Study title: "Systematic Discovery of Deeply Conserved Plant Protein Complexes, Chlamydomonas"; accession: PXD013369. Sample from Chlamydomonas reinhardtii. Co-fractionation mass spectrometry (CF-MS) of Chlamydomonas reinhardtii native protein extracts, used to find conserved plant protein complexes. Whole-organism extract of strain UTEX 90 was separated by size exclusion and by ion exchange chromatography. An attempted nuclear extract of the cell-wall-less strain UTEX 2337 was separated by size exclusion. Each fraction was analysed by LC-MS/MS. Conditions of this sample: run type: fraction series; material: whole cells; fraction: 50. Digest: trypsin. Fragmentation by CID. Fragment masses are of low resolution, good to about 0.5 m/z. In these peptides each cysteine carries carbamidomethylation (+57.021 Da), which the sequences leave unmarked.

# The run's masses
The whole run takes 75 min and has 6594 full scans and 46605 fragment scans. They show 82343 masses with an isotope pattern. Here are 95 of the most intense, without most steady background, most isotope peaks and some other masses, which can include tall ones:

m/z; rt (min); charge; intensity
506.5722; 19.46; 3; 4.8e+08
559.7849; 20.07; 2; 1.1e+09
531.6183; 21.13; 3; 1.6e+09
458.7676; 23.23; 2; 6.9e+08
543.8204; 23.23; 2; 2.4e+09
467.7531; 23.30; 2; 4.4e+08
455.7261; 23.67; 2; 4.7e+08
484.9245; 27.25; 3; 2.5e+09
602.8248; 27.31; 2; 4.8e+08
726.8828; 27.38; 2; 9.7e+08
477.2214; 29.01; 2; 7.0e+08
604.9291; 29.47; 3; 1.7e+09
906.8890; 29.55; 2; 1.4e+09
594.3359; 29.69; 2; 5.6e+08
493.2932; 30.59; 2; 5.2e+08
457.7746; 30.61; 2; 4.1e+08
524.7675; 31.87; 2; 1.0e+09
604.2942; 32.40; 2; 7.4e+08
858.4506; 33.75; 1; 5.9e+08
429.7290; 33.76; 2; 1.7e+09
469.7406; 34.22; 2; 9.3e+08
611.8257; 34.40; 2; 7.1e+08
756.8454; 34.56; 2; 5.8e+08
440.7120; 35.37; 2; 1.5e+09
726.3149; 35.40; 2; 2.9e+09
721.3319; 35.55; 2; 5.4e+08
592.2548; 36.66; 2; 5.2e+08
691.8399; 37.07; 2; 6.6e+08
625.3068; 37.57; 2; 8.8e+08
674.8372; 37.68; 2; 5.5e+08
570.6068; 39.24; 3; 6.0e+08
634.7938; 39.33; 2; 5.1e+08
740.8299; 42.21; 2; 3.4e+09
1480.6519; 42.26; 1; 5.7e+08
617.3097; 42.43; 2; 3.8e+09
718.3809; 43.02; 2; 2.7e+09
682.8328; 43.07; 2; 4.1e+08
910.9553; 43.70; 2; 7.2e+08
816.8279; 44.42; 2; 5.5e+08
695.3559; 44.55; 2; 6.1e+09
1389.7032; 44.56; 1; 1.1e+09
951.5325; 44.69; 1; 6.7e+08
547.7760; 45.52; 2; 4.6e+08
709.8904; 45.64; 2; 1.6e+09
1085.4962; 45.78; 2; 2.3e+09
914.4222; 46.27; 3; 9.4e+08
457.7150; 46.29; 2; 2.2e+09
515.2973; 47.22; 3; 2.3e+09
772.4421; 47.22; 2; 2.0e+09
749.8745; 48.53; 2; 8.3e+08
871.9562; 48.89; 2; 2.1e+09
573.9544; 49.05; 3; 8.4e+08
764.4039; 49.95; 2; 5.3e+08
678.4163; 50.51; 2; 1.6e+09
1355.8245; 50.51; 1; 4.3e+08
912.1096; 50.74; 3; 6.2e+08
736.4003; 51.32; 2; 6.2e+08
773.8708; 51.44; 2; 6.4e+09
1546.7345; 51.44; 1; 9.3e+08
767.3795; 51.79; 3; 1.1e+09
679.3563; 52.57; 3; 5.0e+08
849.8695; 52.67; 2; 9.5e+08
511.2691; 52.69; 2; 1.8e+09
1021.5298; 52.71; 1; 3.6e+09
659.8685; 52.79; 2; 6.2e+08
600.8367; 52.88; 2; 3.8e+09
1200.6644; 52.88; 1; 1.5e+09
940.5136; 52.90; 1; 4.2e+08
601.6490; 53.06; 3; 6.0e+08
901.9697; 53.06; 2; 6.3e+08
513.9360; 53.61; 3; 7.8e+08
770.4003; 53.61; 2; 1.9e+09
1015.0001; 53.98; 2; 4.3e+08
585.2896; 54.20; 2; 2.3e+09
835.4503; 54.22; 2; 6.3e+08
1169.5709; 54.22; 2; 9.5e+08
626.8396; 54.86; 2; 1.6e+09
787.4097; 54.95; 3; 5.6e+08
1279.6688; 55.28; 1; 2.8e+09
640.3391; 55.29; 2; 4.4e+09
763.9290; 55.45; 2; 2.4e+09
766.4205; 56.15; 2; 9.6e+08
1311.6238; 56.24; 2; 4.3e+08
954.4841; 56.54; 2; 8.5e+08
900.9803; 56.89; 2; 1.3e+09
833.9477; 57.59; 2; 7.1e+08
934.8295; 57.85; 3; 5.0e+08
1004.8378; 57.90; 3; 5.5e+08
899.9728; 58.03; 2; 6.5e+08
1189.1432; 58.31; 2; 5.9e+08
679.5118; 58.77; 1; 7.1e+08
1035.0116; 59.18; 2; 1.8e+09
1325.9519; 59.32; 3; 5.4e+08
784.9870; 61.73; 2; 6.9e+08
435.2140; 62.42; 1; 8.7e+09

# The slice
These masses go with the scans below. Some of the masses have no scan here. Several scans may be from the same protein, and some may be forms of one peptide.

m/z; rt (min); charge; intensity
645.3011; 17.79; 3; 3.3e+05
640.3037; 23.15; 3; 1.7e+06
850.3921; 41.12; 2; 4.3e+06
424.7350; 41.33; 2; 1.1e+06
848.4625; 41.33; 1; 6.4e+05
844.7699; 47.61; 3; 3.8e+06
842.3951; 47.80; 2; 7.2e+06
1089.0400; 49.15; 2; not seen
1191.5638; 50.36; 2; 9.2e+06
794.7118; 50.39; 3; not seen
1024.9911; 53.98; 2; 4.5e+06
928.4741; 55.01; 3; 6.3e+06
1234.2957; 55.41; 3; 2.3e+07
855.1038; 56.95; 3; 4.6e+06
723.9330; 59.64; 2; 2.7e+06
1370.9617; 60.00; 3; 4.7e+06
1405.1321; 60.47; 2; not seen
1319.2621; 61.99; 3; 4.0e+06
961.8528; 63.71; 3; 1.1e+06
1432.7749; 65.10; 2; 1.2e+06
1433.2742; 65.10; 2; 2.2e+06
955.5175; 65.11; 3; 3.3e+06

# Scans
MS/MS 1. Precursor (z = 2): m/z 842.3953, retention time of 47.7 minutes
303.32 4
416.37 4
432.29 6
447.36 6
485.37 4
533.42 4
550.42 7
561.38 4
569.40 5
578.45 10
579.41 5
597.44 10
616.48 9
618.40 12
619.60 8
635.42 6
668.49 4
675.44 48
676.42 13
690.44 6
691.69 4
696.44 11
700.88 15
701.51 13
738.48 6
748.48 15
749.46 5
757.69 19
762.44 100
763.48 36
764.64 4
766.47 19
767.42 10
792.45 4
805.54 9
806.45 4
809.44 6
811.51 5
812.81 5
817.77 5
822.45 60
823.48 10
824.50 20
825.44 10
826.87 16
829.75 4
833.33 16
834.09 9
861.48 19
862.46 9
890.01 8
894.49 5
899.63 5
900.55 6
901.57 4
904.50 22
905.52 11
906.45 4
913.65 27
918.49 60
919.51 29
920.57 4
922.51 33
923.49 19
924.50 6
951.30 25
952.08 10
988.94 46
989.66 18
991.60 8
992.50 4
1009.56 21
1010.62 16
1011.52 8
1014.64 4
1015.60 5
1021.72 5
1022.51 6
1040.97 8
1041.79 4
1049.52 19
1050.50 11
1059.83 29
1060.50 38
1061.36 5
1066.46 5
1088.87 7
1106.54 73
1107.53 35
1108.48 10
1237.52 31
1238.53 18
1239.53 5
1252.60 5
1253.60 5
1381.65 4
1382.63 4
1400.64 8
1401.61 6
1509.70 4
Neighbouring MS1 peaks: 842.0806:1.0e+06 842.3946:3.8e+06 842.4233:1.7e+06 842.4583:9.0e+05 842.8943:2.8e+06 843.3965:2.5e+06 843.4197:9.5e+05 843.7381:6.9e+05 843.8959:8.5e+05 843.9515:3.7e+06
Proposed sequence: GILYMGMGVSGGEEGAR
Conf.: very high, 99%
Marked peaks:
- y3, 303.32
- y4, 432.29
- b4, 447.36
- a5, 550.42
- y5, 561.38
- b5, 578.45
- b5+i, 579.41
- y6, 618.40
- b6, 635.42
- y7, 675.44
- y7+i, 676.42
- y14²⁺, 700.88
- a7, 738.48
- b7-H2O or y15-H2O²⁺, 748.48
- y15²⁺, 757.69
- y8, 762.44
- y8+i, 763.48
- b7, 766.47
- b7+i, 767.42
- b8, 823.48
- precursor-H2O²⁺, 833.33
- y9, 861.48
- y9+i, 862.46
- a9, 894.49
- y10-H2O, 900.55
- b9-H2O, 904.50
- b9-H2O+i, 905.52
- y10, 918.49
- y10+i, 919.51
- b9, 922.51
- b9+i, 923.49
- b10-H2O, 991.60
- b10-H2O+i, 992.50
- b10, 1009.56
- b10+i, 1010.62
- y11, 1049.52
- y11+i, 1050.50
- b11, 1066.46
- y12, 1106.54
- y12+i, 1107.53
- y13, 1237.52
- y13+i, 1238.53
- b13, 1252.60
- b13+i, 1253.60
- b14, 1381.65
- y14-H2O, 1382.63
- y14, 1400.64
- y14+i, 1401.61
- b16, 1509.70

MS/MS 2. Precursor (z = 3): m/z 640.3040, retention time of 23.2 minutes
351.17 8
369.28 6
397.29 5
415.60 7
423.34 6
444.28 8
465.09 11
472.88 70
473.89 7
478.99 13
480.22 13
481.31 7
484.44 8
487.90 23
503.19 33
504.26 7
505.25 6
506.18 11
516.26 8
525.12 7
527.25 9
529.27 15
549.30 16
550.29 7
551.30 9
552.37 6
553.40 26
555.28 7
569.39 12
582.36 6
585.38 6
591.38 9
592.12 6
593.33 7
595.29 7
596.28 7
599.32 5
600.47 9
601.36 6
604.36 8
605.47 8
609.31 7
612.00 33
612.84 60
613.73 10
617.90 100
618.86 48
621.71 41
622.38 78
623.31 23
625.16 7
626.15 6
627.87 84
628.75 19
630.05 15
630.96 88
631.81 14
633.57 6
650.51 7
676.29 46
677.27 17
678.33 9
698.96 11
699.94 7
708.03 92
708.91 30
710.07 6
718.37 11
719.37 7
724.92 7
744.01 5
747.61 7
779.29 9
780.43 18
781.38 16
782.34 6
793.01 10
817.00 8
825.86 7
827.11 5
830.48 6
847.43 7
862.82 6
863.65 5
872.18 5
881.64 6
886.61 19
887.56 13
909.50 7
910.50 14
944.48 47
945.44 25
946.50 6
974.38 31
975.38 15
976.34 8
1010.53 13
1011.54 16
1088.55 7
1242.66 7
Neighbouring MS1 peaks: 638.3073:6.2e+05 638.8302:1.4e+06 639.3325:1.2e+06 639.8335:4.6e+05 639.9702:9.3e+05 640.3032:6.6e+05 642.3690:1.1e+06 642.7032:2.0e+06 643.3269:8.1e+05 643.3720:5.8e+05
Proposed sequence: RGPSMM(+15.99)PGGSPEAYSHIK via the M+1 peak
Conf.: moderate, 80%
Alternatives: RGPSM(+15.99)MPGGSPEAYSHIK via the M+1 peak [very low, 20%]
Marked peaks (top candidate):
- y3, 397.29
- b9²⁺, 444.28
- y8²⁺, 472.88
- b10²⁺, 487.90
- y9²⁺, 516.26
- b11-H2O²⁺, 527.25
- b5, 529.27
- y12²⁺, 621.71
- b6, 676.29
- b6+i, 677.27
- y6, 718.37
- y6+i, 719.37
- y7, 847.43
- y17²⁺, 881.64
- b17²⁺, 886.61
- y8, 944.48
- y8+i, 945.44
- b10, 974.38
- b10+i, 975.38
- y10, 1088.55
- y12, 1242.66

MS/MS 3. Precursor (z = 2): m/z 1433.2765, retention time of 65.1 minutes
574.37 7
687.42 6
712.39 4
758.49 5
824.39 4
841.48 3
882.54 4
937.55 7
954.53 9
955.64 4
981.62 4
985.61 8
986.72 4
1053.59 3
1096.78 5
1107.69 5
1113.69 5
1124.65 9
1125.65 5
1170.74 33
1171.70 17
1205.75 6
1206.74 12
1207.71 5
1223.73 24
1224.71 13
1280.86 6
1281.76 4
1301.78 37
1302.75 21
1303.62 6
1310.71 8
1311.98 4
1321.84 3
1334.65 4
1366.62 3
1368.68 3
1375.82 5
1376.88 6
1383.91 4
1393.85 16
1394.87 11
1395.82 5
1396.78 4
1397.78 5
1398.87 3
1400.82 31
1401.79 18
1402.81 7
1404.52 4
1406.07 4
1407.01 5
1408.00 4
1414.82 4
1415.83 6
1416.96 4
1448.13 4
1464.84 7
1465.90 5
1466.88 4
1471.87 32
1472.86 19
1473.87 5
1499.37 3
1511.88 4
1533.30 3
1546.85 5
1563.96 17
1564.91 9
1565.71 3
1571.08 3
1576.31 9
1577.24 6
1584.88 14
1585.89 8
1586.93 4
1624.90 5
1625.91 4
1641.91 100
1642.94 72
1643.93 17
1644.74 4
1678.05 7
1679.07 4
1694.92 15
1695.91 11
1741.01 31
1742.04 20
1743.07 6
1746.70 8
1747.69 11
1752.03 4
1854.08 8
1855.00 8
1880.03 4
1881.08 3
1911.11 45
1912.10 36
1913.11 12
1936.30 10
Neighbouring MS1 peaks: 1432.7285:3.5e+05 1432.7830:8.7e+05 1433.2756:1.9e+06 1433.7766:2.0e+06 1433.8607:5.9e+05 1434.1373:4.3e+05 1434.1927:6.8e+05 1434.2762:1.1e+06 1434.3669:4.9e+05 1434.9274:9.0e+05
Proposed sequence: GNAPMAVAEIGLVGLAVMGQNLALNIAEK via the M+1 peak
Conf.: very high, 99%
Marked peaks:
- y5, 574.37
- y6, 687.42
- b8, 712.39
- y7, 758.49
- b9-NH3, 824.39
- b9, 841.48
- b10-NH3, 937.55
- b10, 954.53
- b10+i, 955.64
- y9, 985.61
- y9+i, 986.72
- b12-NH3, 1107.69
- y10, 1113.69
- b12, 1124.65
- b12+i, 1125.65
- y11, 1170.74
- y11+i, 1171.70
- b13-H2O, 1205.75
- b13-NH3, 1206.74
- b13-NH3+i, 1207.71
- b13, 1223.73
- b13+i, 1224.71
- b14, 1280.86
- b14+i, 1281.76
- y12, 1301.78
- y12+i, 1302.75
- b15-H2O, 1375.82
- b15-NH3, 1376.88
- b15, 1393.85
- b15+i, 1394.87
- y13, 1400.82
- y13+i, 1401.79
- b16, 1464.84
- b16+i, 1465.90
- y14, 1471.87
- y14+i, 1472.86
- b17-NH3, 1546.85
- b17, 1563.96
- b17+i, 1564.91
- y15, 1584.88
- y15+i, 1585.89
- y16-NH3, 1624.90
- y16-NH3+i, 1625.91
- y16, 1641.91
- y16+i, 1642.94
- b18, 1694.92
- b18+i, 1695.91
- y17, 1741.01
- y17+i, 1742.04
- b19, 1752.03
- y18, 1854.08
- y18+i, 1855.00
- b20, 1880.03
- b20+i, 1881.08
- y19, 1911.11
- y19+i, 1912.10

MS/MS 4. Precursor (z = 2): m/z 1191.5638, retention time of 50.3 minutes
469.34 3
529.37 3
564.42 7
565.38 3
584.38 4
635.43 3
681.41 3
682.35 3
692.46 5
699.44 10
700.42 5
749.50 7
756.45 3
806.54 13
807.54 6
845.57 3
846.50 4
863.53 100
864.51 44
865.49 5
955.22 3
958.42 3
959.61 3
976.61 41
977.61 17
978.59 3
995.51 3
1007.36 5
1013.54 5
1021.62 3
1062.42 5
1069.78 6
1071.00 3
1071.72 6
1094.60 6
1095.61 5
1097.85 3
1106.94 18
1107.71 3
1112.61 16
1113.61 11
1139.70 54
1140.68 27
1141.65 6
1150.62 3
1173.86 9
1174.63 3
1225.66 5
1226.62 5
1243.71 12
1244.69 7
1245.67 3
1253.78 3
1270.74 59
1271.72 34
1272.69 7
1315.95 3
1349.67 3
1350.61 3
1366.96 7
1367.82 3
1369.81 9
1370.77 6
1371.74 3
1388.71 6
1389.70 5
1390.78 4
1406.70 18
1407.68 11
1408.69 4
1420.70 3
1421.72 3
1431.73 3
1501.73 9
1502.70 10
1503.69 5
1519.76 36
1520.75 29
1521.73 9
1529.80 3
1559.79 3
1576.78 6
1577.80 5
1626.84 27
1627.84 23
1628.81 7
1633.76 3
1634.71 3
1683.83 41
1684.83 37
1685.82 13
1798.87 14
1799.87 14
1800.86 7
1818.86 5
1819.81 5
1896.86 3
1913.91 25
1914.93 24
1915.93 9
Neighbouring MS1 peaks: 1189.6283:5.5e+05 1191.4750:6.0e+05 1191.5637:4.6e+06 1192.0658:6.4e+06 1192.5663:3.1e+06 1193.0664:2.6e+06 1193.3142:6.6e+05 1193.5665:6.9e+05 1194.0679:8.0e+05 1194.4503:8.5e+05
Proposed sequence: VAAQVDDGPCVMYIGGGGAGNFVK
Conf.: very high, 99%
Marked peaks:
- b5, 469.34
- y5, 564.42
- y5+i, 565.38
- b6, 584.38
- y6, 635.43
- b7-H2O, 681.41
- b7-NH3, 682.35
- y7, 692.46
- b7, 699.44
- b7+i, 700.42
- y8, 749.50
- b8, 756.45
- y9, 806.54
- y9+i, 807.54
- y10-H2O, 845.57
- y10-NH3, 846.50
- y10, 863.53
- y10+i, 864.51
- y11-NH3, 959.61
- y11, 976.61
- y11+i, 977.61
- b10-H2O, 995.51
- b10, 1013.54
- b11-H2O, 1094.60
- y22²⁺, 1106.94
- b11, 1112.61
- b11+i, 1113.61
- y12, 1139.70
- y12+i, 1140.68
- b12-H2O, 1225.66
- b12, 1243.71
- b12+i, 1244.69
- y13-NH3, 1253.78
- y13, 1270.74
- y13+i, 1271.72
- y14, 1369.81
- y14+i, 1370.77
- b13-H2O, 1388.71
- b13, 1406.70
- b13+i, 1407.68
- b14-H2O, 1501.73
- b14-NH3, 1502.70
- b14-NH3+i, 1503.69
- b14, 1519.76
- b14+i, 1520.75
- y15, 1529.80
- b15-NH3, 1559.79
- b15, 1576.78
- b15+i, 1577.80
- y16, 1626.84
- y16+i, 1627.84
- b16, 1633.76
- b16+i, 1634.71
- y17, 1683.83
- y17+i, 1684.83
- y18, 1798.87
- y18+i, 1799.87
- b19, 1818.86
- b19+i, 1819.81
- y19-NH3, 1896.86
- y19, 1913.91
- y19+i, 1914.93

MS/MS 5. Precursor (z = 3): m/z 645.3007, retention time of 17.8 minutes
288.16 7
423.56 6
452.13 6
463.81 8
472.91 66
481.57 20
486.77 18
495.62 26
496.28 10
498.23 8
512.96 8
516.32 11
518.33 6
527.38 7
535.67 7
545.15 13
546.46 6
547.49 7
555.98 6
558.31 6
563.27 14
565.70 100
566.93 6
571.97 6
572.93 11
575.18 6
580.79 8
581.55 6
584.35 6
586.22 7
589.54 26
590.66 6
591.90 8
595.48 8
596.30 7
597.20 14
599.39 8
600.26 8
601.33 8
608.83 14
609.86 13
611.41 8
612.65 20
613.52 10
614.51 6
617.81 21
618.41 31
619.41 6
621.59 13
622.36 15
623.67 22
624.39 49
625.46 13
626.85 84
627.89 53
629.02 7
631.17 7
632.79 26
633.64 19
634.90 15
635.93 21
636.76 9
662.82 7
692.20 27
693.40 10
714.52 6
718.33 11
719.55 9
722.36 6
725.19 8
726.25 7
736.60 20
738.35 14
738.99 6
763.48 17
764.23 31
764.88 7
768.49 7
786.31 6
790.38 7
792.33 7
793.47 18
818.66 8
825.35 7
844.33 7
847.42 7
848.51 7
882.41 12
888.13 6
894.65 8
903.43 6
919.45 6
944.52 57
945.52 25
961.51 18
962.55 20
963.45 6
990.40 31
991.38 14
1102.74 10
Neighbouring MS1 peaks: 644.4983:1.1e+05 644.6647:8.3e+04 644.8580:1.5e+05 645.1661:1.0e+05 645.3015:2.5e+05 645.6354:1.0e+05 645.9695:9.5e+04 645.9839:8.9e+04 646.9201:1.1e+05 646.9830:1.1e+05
Proposed sequence: RGPSM(+15.99)M(+15.99)PGGSPEAYSHIK
Conf.: very high, 99%
Marked peaks:
- b9²⁺, 452.13
- y8²⁺, 472.91
- b10²⁺, 495.62
- y9²⁺, 516.32
- b5 or y10²⁺, 545.15
- b12²⁺, 608.83
- b6, 692.20
- b6+i, 693.40
- y6, 718.33
- y7, 847.42
- b17²⁺, 894.65
- b9, 903.43
- y8, 944.52
- y8+i, 945.52
- b10, 990.40
- b10+i, 991.38

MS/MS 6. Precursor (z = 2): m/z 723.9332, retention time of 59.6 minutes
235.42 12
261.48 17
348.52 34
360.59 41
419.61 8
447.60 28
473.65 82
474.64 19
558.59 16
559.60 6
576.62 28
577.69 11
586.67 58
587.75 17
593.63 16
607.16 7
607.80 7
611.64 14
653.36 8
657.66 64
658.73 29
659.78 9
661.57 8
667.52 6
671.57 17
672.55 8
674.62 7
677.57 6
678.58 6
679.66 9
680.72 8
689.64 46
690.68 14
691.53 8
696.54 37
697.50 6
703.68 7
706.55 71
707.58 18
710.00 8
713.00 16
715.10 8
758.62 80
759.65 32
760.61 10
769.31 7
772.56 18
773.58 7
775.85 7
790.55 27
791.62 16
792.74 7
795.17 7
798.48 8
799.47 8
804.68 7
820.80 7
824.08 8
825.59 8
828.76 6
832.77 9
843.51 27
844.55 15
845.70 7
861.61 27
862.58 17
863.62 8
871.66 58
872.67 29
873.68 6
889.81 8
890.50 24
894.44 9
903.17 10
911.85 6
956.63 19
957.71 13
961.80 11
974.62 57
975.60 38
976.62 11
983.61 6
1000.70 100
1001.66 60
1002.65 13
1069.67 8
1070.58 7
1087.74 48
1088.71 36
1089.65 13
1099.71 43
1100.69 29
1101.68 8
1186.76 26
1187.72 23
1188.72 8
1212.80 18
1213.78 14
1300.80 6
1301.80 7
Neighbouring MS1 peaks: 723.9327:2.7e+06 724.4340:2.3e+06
Proposed sequence: SFLVEITAIIVNK
Conf.: very high, 99%
Marked peaks:
- b2, 235.42
- y2, 261.48
- b3, 348.52
- y3, 360.59
- a4, 419.61
- b4, 447.60
- y4, 473.65
- y4+i, 474.64
- b5-H2O, 558.59
- b5-H2O+i, 559.60
- b5, 576.62
- b5+i, 577.69
- y5, 586.67
- y5+i, 587.75
- y11²⁺, 607.16
- y6, 657.66
- y6+i, 658.73
- a6, 661.57
- b6-H2O, 671.57
- b6-H2O+i, 672.55
- b6, 689.64
- b6+i, 690.68
- precursor-H2O²⁺, 715.10
- y7, 758.62
- y7+i, 759.65
- b7-H2O, 772.56
- b7-H2O+i, 773.58
- b7, 790.55
- b7+i, 791.62
- b8, 861.61
- b8+i, 862.58
- y8, 871.66
- y8+i, 872.67
- b9-H2O, 956.63
- b9-H2O+i, 957.71
- b9, 974.62
- b9+i, 975.60
- y9, 1000.70
- y9+i, 1001.66
- b10, 1087.74
- b10+i, 1088.71
- y10, 1099.71
- y10+i, 1100.69
- b11, 1186.76
- b11+i, 1187.72
- y11, 1212.80
- y11+i, 1213.78
- b12, 1300.80

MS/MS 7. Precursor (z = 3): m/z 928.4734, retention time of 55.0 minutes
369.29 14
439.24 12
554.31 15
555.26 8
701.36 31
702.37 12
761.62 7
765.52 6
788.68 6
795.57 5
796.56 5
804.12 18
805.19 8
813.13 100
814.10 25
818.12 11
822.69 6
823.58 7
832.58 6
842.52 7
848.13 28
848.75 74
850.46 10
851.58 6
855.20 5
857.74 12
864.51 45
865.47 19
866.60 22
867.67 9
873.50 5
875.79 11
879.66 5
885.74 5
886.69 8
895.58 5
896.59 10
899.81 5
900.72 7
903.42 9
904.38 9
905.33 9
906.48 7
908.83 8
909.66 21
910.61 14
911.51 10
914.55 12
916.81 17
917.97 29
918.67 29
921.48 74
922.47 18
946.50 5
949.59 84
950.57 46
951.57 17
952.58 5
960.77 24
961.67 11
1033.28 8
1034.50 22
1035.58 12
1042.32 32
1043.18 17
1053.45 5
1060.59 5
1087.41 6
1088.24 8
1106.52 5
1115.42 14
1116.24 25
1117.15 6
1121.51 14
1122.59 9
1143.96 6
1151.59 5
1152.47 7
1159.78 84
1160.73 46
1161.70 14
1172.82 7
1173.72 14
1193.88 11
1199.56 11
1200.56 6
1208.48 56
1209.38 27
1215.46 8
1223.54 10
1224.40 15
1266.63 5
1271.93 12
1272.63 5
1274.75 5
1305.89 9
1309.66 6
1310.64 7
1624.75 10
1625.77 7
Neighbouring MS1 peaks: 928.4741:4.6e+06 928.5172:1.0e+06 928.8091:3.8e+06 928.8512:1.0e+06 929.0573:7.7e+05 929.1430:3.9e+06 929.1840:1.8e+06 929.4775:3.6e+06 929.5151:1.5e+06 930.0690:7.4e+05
Proposed sequence: VAALSITHGVPIPSMTSSLGYFDTYR
Conf.: very high, 99%
Marked peaks:
- y3, 439.24
- y4, 554.31
- y5, 701.36
- y5+i, 702.37
- a8, 765.52
- b16²⁺, 788.68
- y14²⁺, 813.13
- b9, 850.46
- b9+i, 851.58
- y6, 864.51
- y6+i, 865.47
- b18-H2O²⁺, 866.60
- b18²⁺, 875.79
- y7-H2O, 903.42
- y7-NH3, 904.38
- y16²⁺, 917.97
- y7, 921.48
- y7+i, 922.47
- b10, 949.59
- b10+i, 950.57
- b20²⁺, 960.77
- b21-H2O²⁺, 1033.28
- y8, 1034.50
- y8+i, 1035.58
- b21²⁺, 1042.32
- y20²⁺ or b22²⁺, 1115.42
- y9, 1121.51
- y9+i, 1122.59
- b12, 1159.78
- b12+i, 1160.73
- y10, 1208.48
- y10+i, 1209.38
- b24²⁺, 1223.54
- y23²⁺, 1271.93
- y11, 1309.66
- y14, 1624.75
- y14+i, 1625.77

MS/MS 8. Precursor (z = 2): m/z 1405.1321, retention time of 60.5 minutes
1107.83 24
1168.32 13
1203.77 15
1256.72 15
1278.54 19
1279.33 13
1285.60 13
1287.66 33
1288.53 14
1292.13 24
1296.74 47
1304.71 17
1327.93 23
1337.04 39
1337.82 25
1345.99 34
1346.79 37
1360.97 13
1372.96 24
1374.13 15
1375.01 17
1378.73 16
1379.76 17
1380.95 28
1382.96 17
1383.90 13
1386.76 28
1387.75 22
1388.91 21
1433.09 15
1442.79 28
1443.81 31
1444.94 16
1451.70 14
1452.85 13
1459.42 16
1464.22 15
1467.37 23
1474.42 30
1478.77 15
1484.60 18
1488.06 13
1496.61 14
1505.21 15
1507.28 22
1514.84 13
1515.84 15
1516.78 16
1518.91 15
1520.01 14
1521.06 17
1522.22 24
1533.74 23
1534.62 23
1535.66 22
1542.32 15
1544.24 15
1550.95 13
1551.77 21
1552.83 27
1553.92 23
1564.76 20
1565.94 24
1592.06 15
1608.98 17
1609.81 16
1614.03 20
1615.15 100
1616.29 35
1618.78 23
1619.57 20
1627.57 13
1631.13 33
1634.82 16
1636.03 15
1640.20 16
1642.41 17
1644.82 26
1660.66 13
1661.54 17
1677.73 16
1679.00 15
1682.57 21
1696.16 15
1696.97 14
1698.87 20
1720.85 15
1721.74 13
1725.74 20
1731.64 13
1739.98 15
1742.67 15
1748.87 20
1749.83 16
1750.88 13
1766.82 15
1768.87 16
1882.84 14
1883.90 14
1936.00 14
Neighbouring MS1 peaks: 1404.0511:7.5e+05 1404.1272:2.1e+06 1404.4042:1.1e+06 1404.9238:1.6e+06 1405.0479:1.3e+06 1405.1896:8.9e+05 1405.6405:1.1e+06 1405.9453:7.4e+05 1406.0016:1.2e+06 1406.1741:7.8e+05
Proposed sequence: EGWYHTVWDETFGSADSITTSGYVV via the M+2 peak
Conf.: very low, 35%
Alternatives: another sequence or form [moderate, 65%]
Marked peaks:
- y13, 1256.72
- b10-H2O, 1285.60
- b24²⁺, 1345.99
- b12-H2O, 1533.74
- b12-H2O+i, 1534.62
- b12, 1551.77
- b14-H2O, 1677.73
- y17, 1748.87
- y17+i, 1749.83
- b15, 1766.82

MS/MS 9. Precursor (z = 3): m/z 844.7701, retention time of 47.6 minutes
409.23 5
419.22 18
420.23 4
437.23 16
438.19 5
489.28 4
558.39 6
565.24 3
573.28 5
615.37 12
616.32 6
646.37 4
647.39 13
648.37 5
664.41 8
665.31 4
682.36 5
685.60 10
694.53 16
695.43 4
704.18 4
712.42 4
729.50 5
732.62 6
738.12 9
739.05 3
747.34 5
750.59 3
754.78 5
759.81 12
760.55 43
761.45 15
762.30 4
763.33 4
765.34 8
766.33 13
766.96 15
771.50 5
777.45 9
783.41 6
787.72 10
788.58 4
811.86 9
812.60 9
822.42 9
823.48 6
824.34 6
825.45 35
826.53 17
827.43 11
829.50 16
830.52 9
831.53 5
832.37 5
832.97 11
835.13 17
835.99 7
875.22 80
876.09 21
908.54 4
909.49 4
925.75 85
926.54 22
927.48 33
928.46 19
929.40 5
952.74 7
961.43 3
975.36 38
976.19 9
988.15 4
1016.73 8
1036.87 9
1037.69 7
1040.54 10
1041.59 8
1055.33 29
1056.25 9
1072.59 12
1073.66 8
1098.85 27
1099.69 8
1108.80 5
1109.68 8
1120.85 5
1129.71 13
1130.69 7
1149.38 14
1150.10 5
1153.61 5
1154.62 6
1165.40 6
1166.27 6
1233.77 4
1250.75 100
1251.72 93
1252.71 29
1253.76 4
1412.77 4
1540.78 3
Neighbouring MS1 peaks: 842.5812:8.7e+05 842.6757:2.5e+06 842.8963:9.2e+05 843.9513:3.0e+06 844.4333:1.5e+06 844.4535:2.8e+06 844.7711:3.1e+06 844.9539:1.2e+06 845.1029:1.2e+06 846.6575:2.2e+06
Proposed sequence: SFTSCVTPGPVAGVDKAQLINDVR via the M+1 peak
Conf.: very high, 99%
Marked peaks:
- b5-H2O, 565.24
- b6, 682.36
- y6-NH3, 712.42
- y22-H2O³⁺, 760.55
- b7-H2O, 765.34
- b7, 783.41
- y17²⁺, 875.22
- y18²⁺, 925.75
- y19²⁺, 975.36
- y20²⁺, 1055.33
- y21²⁺, 1098.85
- b22²⁺, 1129.71
- y22²⁺, 1149.38
- y10-H2O, 1153.61
- y10-NH3, 1154.62

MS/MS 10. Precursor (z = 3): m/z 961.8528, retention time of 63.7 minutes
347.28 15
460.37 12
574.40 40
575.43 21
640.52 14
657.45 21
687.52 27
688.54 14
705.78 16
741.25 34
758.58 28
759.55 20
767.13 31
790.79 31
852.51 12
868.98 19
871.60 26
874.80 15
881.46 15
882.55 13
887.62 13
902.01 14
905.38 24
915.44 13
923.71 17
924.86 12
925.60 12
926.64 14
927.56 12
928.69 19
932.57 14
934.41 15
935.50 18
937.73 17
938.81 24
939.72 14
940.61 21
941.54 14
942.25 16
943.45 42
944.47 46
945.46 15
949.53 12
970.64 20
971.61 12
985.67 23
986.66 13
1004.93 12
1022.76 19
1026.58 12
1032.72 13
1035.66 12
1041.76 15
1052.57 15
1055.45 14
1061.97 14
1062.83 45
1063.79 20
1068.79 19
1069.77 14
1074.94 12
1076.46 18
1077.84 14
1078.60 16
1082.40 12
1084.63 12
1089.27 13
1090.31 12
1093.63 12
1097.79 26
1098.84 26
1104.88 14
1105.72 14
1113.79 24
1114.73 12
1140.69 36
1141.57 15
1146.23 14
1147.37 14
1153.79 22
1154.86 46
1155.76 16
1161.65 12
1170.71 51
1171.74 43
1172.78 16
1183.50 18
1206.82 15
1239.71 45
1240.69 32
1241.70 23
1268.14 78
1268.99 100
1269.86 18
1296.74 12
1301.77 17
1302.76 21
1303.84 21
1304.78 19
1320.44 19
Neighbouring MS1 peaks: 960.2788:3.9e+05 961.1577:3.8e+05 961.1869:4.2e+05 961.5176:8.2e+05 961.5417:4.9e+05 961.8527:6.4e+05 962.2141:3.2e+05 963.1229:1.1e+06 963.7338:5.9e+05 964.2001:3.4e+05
Proposed sequence: GNAPM(+15.99)AVAEIGLVGLAVMGQNLALNIAEK via the M+3 peak
Conf.: high, 95%
Marked peaks:
- y3, 347.28
- y4, 460.37
- y5, 574.40
- b7, 657.45
- y6, 687.52
- y6+i, 688.54
- b16²⁺, 741.25
- y7, 758.58
- b17²⁺, 790.79
- y8, 871.60
- b10, 970.64
- b10+i, 971.61
- y9, 985.67
- y9+i, 986.66
- b23²⁺, 1097.79
- y10, 1113.79
- y10+i, 1114.73
- b12, 1140.69
- b12+i, 1141.57
- y11, 1170.71
- y11+i, 1171.74
- b13, 1239.71
- b13+i, 1240.69
- b26²⁺, 1268.14
- b14, 1296.74
- y12, 1301.77

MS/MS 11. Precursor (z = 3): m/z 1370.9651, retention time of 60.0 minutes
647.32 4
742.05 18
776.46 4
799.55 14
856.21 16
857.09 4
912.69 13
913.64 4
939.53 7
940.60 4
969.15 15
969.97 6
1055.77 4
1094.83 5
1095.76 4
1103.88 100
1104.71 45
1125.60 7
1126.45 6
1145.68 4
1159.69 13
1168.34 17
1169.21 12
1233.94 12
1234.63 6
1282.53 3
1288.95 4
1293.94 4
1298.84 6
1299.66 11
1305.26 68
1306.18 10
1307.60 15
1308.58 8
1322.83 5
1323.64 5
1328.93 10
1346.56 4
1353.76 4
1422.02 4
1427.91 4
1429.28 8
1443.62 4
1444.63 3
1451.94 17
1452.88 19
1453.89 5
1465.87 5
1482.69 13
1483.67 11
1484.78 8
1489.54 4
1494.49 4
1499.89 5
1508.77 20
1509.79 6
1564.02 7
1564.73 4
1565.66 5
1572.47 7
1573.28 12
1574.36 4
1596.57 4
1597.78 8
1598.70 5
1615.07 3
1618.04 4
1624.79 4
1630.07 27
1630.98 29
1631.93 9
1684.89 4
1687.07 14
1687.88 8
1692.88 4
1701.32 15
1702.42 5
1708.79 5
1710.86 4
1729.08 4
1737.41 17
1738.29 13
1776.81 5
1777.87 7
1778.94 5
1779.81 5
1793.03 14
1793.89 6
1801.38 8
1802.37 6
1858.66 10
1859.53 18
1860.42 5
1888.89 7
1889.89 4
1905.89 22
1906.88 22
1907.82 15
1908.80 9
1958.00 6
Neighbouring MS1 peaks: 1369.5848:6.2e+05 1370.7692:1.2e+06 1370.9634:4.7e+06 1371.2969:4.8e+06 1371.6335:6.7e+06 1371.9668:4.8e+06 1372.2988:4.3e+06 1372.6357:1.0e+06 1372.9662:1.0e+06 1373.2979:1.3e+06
Proposed sequence: AGAPVDQTIDQLCEFMEPGDIIIDGGNEWYENTEKR
Conf.: high, 90%
Marked peaks:
- y5, 647.32
- y12²⁺, 742.05
- y6, 776.46
- y13²⁺, 799.55
- y14²⁺, 856.21
- y15²⁺, 912.69
- y7, 939.53
- y7+i, 940.60
- y16²⁺, 969.15
- y19²⁺, 1103.88
- y8, 1125.60
- y20²⁺, 1168.34
- y21²⁺, 1233.94
- b27²⁺, 1429.28
- y24²⁺, 1451.94
- y12, 1482.69
- y12+i, 1483.67
- y26²⁺, 1572.47
- y13, 1597.78
- y13+i, 1598.70
- y27²⁺, 1630.07
- y14, 1710.86
- b16, 1776.81
- b16+i, 1777.87
- y31²⁺, 1858.66
- b17-NH3, 1888.89
- b17-NH3+i, 1889.89
- b17, 1905.89
- b17+i, 1906.88

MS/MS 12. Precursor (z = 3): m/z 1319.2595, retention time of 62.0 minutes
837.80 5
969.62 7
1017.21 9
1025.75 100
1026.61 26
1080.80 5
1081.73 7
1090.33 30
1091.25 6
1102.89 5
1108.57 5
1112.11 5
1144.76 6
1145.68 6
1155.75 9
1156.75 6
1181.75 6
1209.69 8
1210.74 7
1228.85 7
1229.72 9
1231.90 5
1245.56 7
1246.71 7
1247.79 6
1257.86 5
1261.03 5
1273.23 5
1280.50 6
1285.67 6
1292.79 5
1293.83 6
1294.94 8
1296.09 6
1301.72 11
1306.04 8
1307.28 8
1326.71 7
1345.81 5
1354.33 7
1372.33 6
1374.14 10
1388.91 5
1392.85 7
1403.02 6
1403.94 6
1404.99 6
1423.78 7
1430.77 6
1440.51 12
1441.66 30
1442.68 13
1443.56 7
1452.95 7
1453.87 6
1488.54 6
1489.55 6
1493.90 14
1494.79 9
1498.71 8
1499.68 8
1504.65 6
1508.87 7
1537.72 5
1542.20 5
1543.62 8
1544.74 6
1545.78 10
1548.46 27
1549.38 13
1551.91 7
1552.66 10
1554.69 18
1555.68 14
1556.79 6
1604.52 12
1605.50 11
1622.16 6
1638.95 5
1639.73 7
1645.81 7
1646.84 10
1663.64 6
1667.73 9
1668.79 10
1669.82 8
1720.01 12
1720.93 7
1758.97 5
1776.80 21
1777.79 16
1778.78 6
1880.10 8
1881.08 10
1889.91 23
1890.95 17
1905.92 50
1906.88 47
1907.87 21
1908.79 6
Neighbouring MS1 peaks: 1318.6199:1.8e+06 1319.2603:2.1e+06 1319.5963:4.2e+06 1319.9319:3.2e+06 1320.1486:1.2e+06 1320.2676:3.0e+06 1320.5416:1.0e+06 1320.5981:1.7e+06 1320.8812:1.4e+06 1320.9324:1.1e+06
Proposed sequence: AGAPVDQTIDQLCEFMEPGDIIIDGGN(+0.98)EWYENTEK
Conf.: low, 45%
Alternatives: AGAPVDQTIDQLCEFMEPGDIIIDGGNEWYENTEK via the M+1 peak [very low, 20%]; AGAPVDQTIDQLCEFMEPGDIIIDGGNEWYEN(+0.98)TEK [very low, 15%]; AGAPVDQTIDQ(+0.98)LCEFMEPGDIIIDGGNEWYENTEK [very low, 5%]; another sequence or form [very low, 15%]
Marked peaks (top candidate):
- y7, 969.62
- y18-H2O²⁺, 1017.21
- y18²⁺, 1025.75
- b12, 1209.69
- b12+i, 1210.74
- y21²⁺, 1229.72
- y23²⁺, 1374.14
- y24²⁺, 1430.77
- b14, 1498.71
- b14+i, 1499.68
- y13-H2O, 1537.72
- b15, 1645.81
- y14, 1668.79
- y14+i, 1669.82
- b16, 1776.80
- b16+i, 1777.79

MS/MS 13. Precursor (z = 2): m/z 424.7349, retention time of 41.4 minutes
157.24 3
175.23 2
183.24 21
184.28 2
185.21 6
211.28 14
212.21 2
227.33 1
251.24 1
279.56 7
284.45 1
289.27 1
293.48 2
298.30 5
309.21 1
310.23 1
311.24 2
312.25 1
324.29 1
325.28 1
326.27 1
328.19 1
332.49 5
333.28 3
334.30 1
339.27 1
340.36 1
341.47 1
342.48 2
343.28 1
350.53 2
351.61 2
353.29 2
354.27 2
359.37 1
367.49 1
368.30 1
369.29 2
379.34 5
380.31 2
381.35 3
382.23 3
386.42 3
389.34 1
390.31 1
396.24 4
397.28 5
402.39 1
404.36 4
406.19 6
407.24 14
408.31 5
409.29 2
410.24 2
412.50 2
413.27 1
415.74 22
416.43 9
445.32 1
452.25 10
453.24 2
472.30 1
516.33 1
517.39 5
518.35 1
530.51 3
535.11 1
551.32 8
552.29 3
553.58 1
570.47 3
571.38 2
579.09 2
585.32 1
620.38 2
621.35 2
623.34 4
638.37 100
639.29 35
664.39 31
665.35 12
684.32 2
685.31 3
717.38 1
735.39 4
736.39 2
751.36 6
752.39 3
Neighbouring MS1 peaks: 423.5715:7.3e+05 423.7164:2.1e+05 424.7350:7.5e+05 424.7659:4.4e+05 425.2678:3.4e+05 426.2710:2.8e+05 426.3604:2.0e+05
Proposed sequence: PISVYNR
Conf.: very high, 99%
Marked peaks:
- y1-H2O, 157.24
- a2, 183.24
- b2, 211.28
- b3, 298.30
- b4-H2O, 379.34
- b4, 397.28
- precursor-H2O²⁺, 415.74
- y3, 452.25
- y3+i, 453.24
- y4, 551.32
- y4+i, 552.29
- y5-NH3, 621.35
- y5, 638.37
- y5+i, 639.29
- y6, 751.36
- y6+i, 752.39

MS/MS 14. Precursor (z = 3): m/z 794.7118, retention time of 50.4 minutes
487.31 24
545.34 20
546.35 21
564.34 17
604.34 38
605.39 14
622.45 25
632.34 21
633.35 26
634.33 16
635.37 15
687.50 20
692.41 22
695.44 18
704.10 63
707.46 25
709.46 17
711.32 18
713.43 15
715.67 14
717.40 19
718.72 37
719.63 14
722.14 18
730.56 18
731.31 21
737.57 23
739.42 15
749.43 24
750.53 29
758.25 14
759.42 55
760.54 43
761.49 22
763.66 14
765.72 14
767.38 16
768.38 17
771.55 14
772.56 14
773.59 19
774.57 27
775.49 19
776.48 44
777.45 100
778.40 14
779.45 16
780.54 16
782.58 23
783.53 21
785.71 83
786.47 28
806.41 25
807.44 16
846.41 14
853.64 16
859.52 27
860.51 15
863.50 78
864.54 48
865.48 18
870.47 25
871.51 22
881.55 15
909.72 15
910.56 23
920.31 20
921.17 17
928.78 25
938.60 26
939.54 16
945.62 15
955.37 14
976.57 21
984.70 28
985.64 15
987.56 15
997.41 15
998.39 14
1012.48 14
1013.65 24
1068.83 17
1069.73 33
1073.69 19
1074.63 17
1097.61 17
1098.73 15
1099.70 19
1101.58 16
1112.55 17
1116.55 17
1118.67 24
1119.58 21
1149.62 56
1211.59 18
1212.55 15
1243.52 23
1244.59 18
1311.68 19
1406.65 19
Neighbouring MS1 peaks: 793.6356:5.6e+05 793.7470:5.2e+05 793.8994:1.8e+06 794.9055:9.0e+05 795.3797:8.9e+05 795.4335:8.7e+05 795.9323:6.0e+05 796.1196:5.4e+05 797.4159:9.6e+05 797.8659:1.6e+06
Same neutral mass as scan 4, in a different charge state and at about the same time. Recurring here: scan 4's b12, b13, y5, y7, y8, y9, y10 and y11.
Proposed sequence: VAAQVDDGPCVMYIGGGGAGNFVK
Conf.: high, 90%
Marked peaks:
- y5, 564.34
- b12²⁺, 622.45
- y7, 692.41
- b13²⁺, 704.10
- y8, 749.43
- y15²⁺, 765.72
- y9, 806.41
- y9+i, 807.44
- y10, 863.50
- y10+i, 864.54
- b20²⁺, 938.60
- y11, 976.57
- b11, 1112.55
- b23²⁺, 1118.67
- b12, 1243.52
- b12+i, 1244.59
- b13, 1406.65

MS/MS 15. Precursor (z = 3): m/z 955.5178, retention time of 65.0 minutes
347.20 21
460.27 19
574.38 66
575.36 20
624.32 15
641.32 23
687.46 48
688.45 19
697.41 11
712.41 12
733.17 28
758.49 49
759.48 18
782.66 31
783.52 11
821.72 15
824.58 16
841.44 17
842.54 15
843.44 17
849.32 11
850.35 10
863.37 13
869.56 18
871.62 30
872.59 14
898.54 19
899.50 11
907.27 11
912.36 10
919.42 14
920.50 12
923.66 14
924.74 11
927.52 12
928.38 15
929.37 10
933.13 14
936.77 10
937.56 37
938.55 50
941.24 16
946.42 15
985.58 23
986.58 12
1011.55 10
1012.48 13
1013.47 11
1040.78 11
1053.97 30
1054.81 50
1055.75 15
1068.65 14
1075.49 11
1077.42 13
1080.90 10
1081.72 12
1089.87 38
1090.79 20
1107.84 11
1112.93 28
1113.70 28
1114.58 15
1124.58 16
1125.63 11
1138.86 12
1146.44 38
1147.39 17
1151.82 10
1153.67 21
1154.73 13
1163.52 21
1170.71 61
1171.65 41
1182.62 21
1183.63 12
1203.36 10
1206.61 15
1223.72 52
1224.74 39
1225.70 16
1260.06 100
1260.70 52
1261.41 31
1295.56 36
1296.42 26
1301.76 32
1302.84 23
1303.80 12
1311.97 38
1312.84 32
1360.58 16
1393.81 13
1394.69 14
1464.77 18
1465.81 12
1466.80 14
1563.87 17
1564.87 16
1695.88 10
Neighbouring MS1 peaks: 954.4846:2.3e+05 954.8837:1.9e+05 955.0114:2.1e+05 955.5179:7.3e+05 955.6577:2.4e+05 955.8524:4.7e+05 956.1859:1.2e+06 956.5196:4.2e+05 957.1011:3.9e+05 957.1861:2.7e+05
Proposed sequence: GNAPMAVAEIGLVGLAVMGQNLALNIAEK
Conf.: very high, 99%
Marked peaks:
- y3, 347.20
- y4, 460.27
- y5, 574.38
- y5+i, 575.36
- b7-NH3, 624.32
- y6, 687.46
- y6+i, 688.45
- b15²⁺, 697.41
- b8, 712.41
- b16²⁺, 733.17
- y7, 758.49
- y7+i, 759.48
- b17²⁺, 782.66
- y16²⁺, 821.72
- b9, 841.44
- y8, 871.62
- y8+i, 872.59
- y18²⁺, 927.52
- y9, 985.58
- y9+i, 986.58
- b11, 1011.55
- b22²⁺, 1053.97
- y21²⁺, 1077.42
- b23²⁺, 1089.87
- y22²⁺, 1112.93
- y10, 1113.70
- y10+i, 1114.58
- b12, 1124.58
- b12+i, 1125.63
- b24²⁺, 1146.44
- y11, 1170.71
- y11+i, 1171.65
- b25²⁺, 1203.36
- b13, 1223.72
- b13+i, 1224.74
- b26²⁺, 1260.06
- b27²⁺, 1295.56
- y12, 1301.76
- y12+i, 1302.84
- y26²⁺, 1311.97
- b15, 1393.81
- b15+i, 1394.69
- b16, 1464.77
- b16+i, 1465.81
- b17, 1563.87
- b17+i, 1564.87

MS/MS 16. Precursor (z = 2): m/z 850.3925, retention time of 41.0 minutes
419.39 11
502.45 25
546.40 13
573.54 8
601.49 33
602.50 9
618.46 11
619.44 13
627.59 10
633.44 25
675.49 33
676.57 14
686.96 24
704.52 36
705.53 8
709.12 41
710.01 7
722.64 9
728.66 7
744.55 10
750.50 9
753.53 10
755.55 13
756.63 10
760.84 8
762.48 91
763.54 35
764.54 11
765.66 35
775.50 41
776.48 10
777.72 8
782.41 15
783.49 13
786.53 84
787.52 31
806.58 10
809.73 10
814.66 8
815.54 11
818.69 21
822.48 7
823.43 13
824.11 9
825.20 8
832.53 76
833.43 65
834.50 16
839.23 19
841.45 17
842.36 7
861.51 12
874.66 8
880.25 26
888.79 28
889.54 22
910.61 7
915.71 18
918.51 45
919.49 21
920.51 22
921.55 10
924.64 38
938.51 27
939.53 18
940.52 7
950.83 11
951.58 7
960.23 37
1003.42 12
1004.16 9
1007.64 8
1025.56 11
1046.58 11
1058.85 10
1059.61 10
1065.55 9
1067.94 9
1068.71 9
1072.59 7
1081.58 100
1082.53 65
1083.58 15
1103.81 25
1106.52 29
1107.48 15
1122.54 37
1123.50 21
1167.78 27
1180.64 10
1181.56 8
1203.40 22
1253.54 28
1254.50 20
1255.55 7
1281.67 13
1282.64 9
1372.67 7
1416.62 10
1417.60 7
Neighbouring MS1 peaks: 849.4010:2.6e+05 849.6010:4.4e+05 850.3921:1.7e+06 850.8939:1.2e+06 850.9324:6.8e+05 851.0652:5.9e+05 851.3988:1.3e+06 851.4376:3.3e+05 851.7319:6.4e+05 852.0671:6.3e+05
Relative to scan 1, this peptide measures about 15.99 Da heavier. The peaks in common include scan 1's y7, y8, y9 and y10. Shifted by that mass: scan 1's b7 to 782.41, b9 to 938.51, b10 to 1025.56, y11 to 1065.55, y12 to 1122.54.
Proposed sequence: GILYMGM(+15.99)GVSGGEEGAR
Conf.: low, 55%
Alternatives: GILYM(+15.99)GMGVSGGEEGAR [low, 45%]
Marked peaks (top candidate):
- a4, 419.39
- y6 or y13-H2O²⁺, 618.46
- y7, 675.49
- y7+i, 676.57
- y14²⁺, 709.12
- y8, 762.48
- y8+i, 763.54
- y15²⁺, 765.66
- b7, 782.41
- precursor-H2O²⁺, 841.45
- y9, 861.51
- a9, 910.61
- y10, 918.51
- y10+i, 919.49
- b9-H2O, 920.51
- b9-H2O+i, 921.55
- b9, 938.51
- b9+i, 939.53
- b10, 1025.56
- y11, 1065.55
- y12, 1122.54
- y12+i, 1123.50
- y13, 1253.54
- y13+i, 1254.50
- y14, 1416.62
- y14+i, 1417.60

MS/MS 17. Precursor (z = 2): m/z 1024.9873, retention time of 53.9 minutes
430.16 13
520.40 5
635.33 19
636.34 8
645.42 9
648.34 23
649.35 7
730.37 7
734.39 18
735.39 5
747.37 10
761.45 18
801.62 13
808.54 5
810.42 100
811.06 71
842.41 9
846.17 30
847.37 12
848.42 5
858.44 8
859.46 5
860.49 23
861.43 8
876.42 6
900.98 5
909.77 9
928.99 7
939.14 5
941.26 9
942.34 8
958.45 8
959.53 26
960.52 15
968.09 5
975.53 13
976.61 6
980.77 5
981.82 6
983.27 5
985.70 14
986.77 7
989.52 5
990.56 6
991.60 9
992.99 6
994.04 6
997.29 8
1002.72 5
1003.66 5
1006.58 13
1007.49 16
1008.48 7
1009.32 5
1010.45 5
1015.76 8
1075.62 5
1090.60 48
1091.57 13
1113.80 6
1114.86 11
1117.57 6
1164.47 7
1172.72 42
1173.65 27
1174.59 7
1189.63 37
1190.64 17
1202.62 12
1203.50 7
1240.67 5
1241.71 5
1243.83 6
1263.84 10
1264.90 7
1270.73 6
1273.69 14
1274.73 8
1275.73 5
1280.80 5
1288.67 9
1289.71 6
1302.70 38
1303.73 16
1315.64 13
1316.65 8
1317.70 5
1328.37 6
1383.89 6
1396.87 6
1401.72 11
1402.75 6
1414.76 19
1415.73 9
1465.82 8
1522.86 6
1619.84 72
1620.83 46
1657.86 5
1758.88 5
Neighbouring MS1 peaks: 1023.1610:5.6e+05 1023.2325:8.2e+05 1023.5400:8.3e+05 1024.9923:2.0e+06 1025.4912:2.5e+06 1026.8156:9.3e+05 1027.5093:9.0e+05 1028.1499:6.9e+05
Proposed sequence: DDQAPGYLVDQIVDQTGSK
Conf.: very high, 99%
Marked peaks:
- b4, 430.16
- y5, 520.40
- y6, 635.33
- y6+i, 636.34
- b7-NH3, 730.37
- y7, 734.39
- y7+i, 735.39
- b7, 747.37
- y15-H2O²⁺, 801.62
- y15²⁺, 810.42
- b8-H2O, 842.41
- y16²⁺, 846.17
- b8, 860.49
- b8+i, 861.43
- b9, 959.53
- b9+i, 960.52
- y9, 975.53
- y9+i, 976.61
- y10, 1090.60
- y10+i, 1091.57
- y11, 1189.63
- y11+i, 1190.64
- b11, 1202.62
- b11+i, 1203.50
- y12, 1302.70
- y12+i, 1303.73
- b12, 1315.64
- b12+i, 1316.65
- b13, 1414.76
- b13+i, 1415.73
- y13, 1465.82
- y14, 1522.86
- y15, 1619.84
- y15+i, 1620.83
- b15, 1657.86
- b16, 1758.88

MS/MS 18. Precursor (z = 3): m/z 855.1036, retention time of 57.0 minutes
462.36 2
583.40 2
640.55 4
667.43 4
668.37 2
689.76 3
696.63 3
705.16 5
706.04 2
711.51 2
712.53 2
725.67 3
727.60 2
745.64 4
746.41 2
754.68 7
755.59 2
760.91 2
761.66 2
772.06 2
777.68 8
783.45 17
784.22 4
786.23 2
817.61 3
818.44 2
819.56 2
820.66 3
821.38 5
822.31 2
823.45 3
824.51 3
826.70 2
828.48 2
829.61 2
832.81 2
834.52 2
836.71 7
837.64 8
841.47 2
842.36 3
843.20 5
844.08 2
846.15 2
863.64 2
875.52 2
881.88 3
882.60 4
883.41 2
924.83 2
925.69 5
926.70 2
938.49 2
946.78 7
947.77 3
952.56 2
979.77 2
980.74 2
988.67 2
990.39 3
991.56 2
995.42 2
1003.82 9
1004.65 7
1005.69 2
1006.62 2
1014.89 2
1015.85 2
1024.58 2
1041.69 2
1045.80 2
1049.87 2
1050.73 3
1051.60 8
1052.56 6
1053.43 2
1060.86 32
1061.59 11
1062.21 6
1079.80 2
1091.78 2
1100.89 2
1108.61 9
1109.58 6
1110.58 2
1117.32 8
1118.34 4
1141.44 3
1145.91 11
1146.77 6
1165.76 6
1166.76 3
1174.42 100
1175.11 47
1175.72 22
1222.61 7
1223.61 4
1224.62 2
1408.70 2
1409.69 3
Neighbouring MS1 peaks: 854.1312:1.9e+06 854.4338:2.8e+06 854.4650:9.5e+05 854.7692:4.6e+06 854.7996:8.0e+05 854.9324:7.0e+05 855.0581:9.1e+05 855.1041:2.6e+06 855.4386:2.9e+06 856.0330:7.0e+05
Proposed sequence: TLGGLNNEELAAVFKEWNDAELK via the M+2 peak
Conf.: very high, 98%
Marked peaks:
- y13²⁺, 760.91
- y21³⁺, 783.45
- y14²⁺, 817.61
- y17²⁺, 1003.82
- y18²⁺, 1060.86
- y20²⁺, 1145.91
- y21²⁺, 1174.42

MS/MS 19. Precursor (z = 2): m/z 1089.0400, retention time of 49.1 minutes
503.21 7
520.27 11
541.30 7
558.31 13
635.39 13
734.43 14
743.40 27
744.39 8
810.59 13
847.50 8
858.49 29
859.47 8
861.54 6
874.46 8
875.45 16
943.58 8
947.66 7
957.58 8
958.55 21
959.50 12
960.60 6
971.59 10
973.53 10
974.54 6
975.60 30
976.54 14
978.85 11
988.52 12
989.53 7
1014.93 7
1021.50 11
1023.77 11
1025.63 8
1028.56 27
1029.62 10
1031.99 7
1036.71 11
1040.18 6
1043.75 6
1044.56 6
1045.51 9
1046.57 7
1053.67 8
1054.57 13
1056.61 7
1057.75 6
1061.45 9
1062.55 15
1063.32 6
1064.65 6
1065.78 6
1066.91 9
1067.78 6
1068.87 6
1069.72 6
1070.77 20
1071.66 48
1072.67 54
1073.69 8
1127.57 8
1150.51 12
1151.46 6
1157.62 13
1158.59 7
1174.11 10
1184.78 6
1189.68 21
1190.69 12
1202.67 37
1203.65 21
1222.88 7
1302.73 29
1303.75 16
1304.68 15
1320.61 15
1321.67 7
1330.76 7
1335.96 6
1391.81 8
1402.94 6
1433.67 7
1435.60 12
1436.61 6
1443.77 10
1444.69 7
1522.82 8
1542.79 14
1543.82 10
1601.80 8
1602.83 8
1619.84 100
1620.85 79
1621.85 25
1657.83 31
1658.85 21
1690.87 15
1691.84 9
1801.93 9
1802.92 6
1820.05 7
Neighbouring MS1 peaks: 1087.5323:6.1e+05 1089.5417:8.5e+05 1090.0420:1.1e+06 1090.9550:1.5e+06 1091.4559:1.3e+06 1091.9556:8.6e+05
Compared with scan 17, the neutral mass is about 128.11 Da heavier. Recurring here: scan 17's y6, y7, y9, y11, y12, y14, y15 and y15²⁺. Shifted by that mass: scan 17's b4 to 558.31 (b5 here), b7 to 875.45 (b8 here), b8 to 988.52 (b9 here), b11 to 1330.76 (b12 here), b12 to 1443.77 (b13 here).
Proposed sequence: KDDQAPGYLVDQIVDQTGSK
Conf.: very high, 99%
Marked peaks:
- y5-NH3, 503.21
- y5, 520.27
- b5-NH3, 541.30
- b5, 558.31
- y6, 635.39
- y7, 734.43
- y15²⁺, 810.59
- y8, 847.50
- b8-NH3, 858.49
- b8-NH3+i, 859.47
- b8, 875.45
- y9-H2O, 957.58
- y9-NH3 or y18-H2O²⁺, 958.55
- b9-NH3, 971.59
- y9, 975.60
- y9+i, 976.54
- b9, 988.52
- b9+i, 989.53
- y11, 1189.68
- y11+i, 1190.69
- b11, 1202.67
- b11+i, 1203.65
- y12, 1302.73
- y12+i, 1303.75
- b12, 1330.76
- b13, 1443.77
- b13+i, 1444.69
- y14, 1522.82
- b14, 1542.79
- b14+i, 1543.82
- y15-H2O, 1601.80
- y15, 1619.84
- y15+i, 1620.85
- b15, 1657.83
- b15+i, 1658.85
- y16, 1690.87
- y16+i, 1691.84
- y17-NH3, 1801.93
- y17-NH3+i, 1802.92

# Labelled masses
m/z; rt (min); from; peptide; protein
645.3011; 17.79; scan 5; RGPSM(+15.99)M(+15.99)PGGSPEAYSHIK; 6-phosphogluconate dehydrogenase, decarboxylating (A8J5F7)
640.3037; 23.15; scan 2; RGPSMM(+15.99)PGGSPEAYSHIK via the M+1 peak (site uncertain); 6-phosphogluconate dehydrogenase, decarboxylating (A8J5F7)
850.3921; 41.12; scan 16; GILYMGM(+15.99)GVSGGEEGAR (site uncertain); 6-phosphogluconate dehydrogenase, decarboxylating (A8J5F7)
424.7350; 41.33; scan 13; PISVYNR; 6-phosphogluconate dehydrogenase, decarboxylating (A8J5F7)
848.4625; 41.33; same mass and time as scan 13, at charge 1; PISVYNR; 6-phosphogluconate dehydrogenase, decarboxylating (A8J5F7)
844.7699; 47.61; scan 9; SFTSCVTPGPVAGVDKAQLINDVR via the M+1 peak; 6-phosphogluconate dehydrogenase, decarboxylating (A8J5F7)
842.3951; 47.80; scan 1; GILYMGMGVSGGEEGAR; 6-phosphogluconate dehydrogenase, decarboxylating (A8J5F7)
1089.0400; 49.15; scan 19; KDDQAPGYLVDQIVDQTGSK; 6-phosphogluconate dehydrogenase, decarboxylating (A8J5F7)
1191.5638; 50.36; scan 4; VAAQVDDGPCVMYIGGGGAGNFVK; 6-phosphogluconate dehydrogenase, decarboxylating (A8J5F7)
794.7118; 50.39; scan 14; VAAQVDDGPCVMYIGGGGAGNFVK; 6-phosphogluconate dehydrogenase, decarboxylating (A8J5F7)
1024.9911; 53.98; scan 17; DDQAPGYLVDQIVDQTGSK; 6-phosphogluconate dehydrogenase, decarboxylating (A8J5F7)
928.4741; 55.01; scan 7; VAALSITHGVPIPSMTSSLGYFDTYR; 6-phosphogluconate dehydrogenase, decarboxylating (A8J5F7)
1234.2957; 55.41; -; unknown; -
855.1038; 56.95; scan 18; TLGGLNNEELAAVFKEWNDAELK via the M+2 peak; 6-phosphogluconate dehydrogenase, decarboxylating (A8J5F7)
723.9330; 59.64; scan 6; SFLVEITAIIVNK; 6-phosphogluconate dehydrogenase, decarboxylating (A8J5F7)
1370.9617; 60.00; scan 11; AGAPVDQTIDQLCEFMEPGDIIIDGGNEWYENTEKR; 6-phosphogluconate dehydrogenase, decarboxylating (A8J5F7)
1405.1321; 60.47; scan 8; EGWYHTVWDETFGSADSITTSGYVV via the M+2 peak (only a guess); 6-phosphogluconate dehydrogenase, decarboxylating (A8J5F7), if the peptide is right
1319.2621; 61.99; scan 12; AGAPVDQTIDQLCEFMEPGDIIIDGGN(+0.98)EWYENTEK (uncertain); 6-phosphogluconate dehydrogenase, decarboxylating (A8J5F7)
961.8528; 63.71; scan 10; GNAPM(+15.99)AVAEIGLVGLAVMGQNLALNIAEK via the M+3 peak; 6-phosphogluconate dehydrogenase, decarboxylating (A8J5F7)
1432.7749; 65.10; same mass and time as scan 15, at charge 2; GNAPMAVAEIGLVGLAVMGQNLALNIAEK; 6-phosphogluconate dehydrogenase, decarboxylating (A8J5F7)
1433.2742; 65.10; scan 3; GNAPMAVAEIGLVGLAVMGQNLALNIAEK via the M+1 peak; 6-phosphogluconate dehydrogenase, decarboxylating (A8J5F7)
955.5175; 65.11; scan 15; GNAPMAVAEIGLVGLAVMGQNLALNIAEK; 6-phosphogluconate dehydrogenase, decarboxylating (A8J5F7)

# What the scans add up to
- Scans 1, 2, 3, 4, 5, 6, 7, 9, 10, 11, 12, 13, 14, 15, 16, 17, 18 and 19: 13 peptides of 6-phosphogluconate dehydrogenase, decarboxylating (CHLRE_12g526800v5, A8J5F7). These scans cover residues 73-101, 104-110, 156-191, 199-233, 239-262, 285-340, 382-405 and 490-515 of its 566 residues. Scan 8 may belong here too.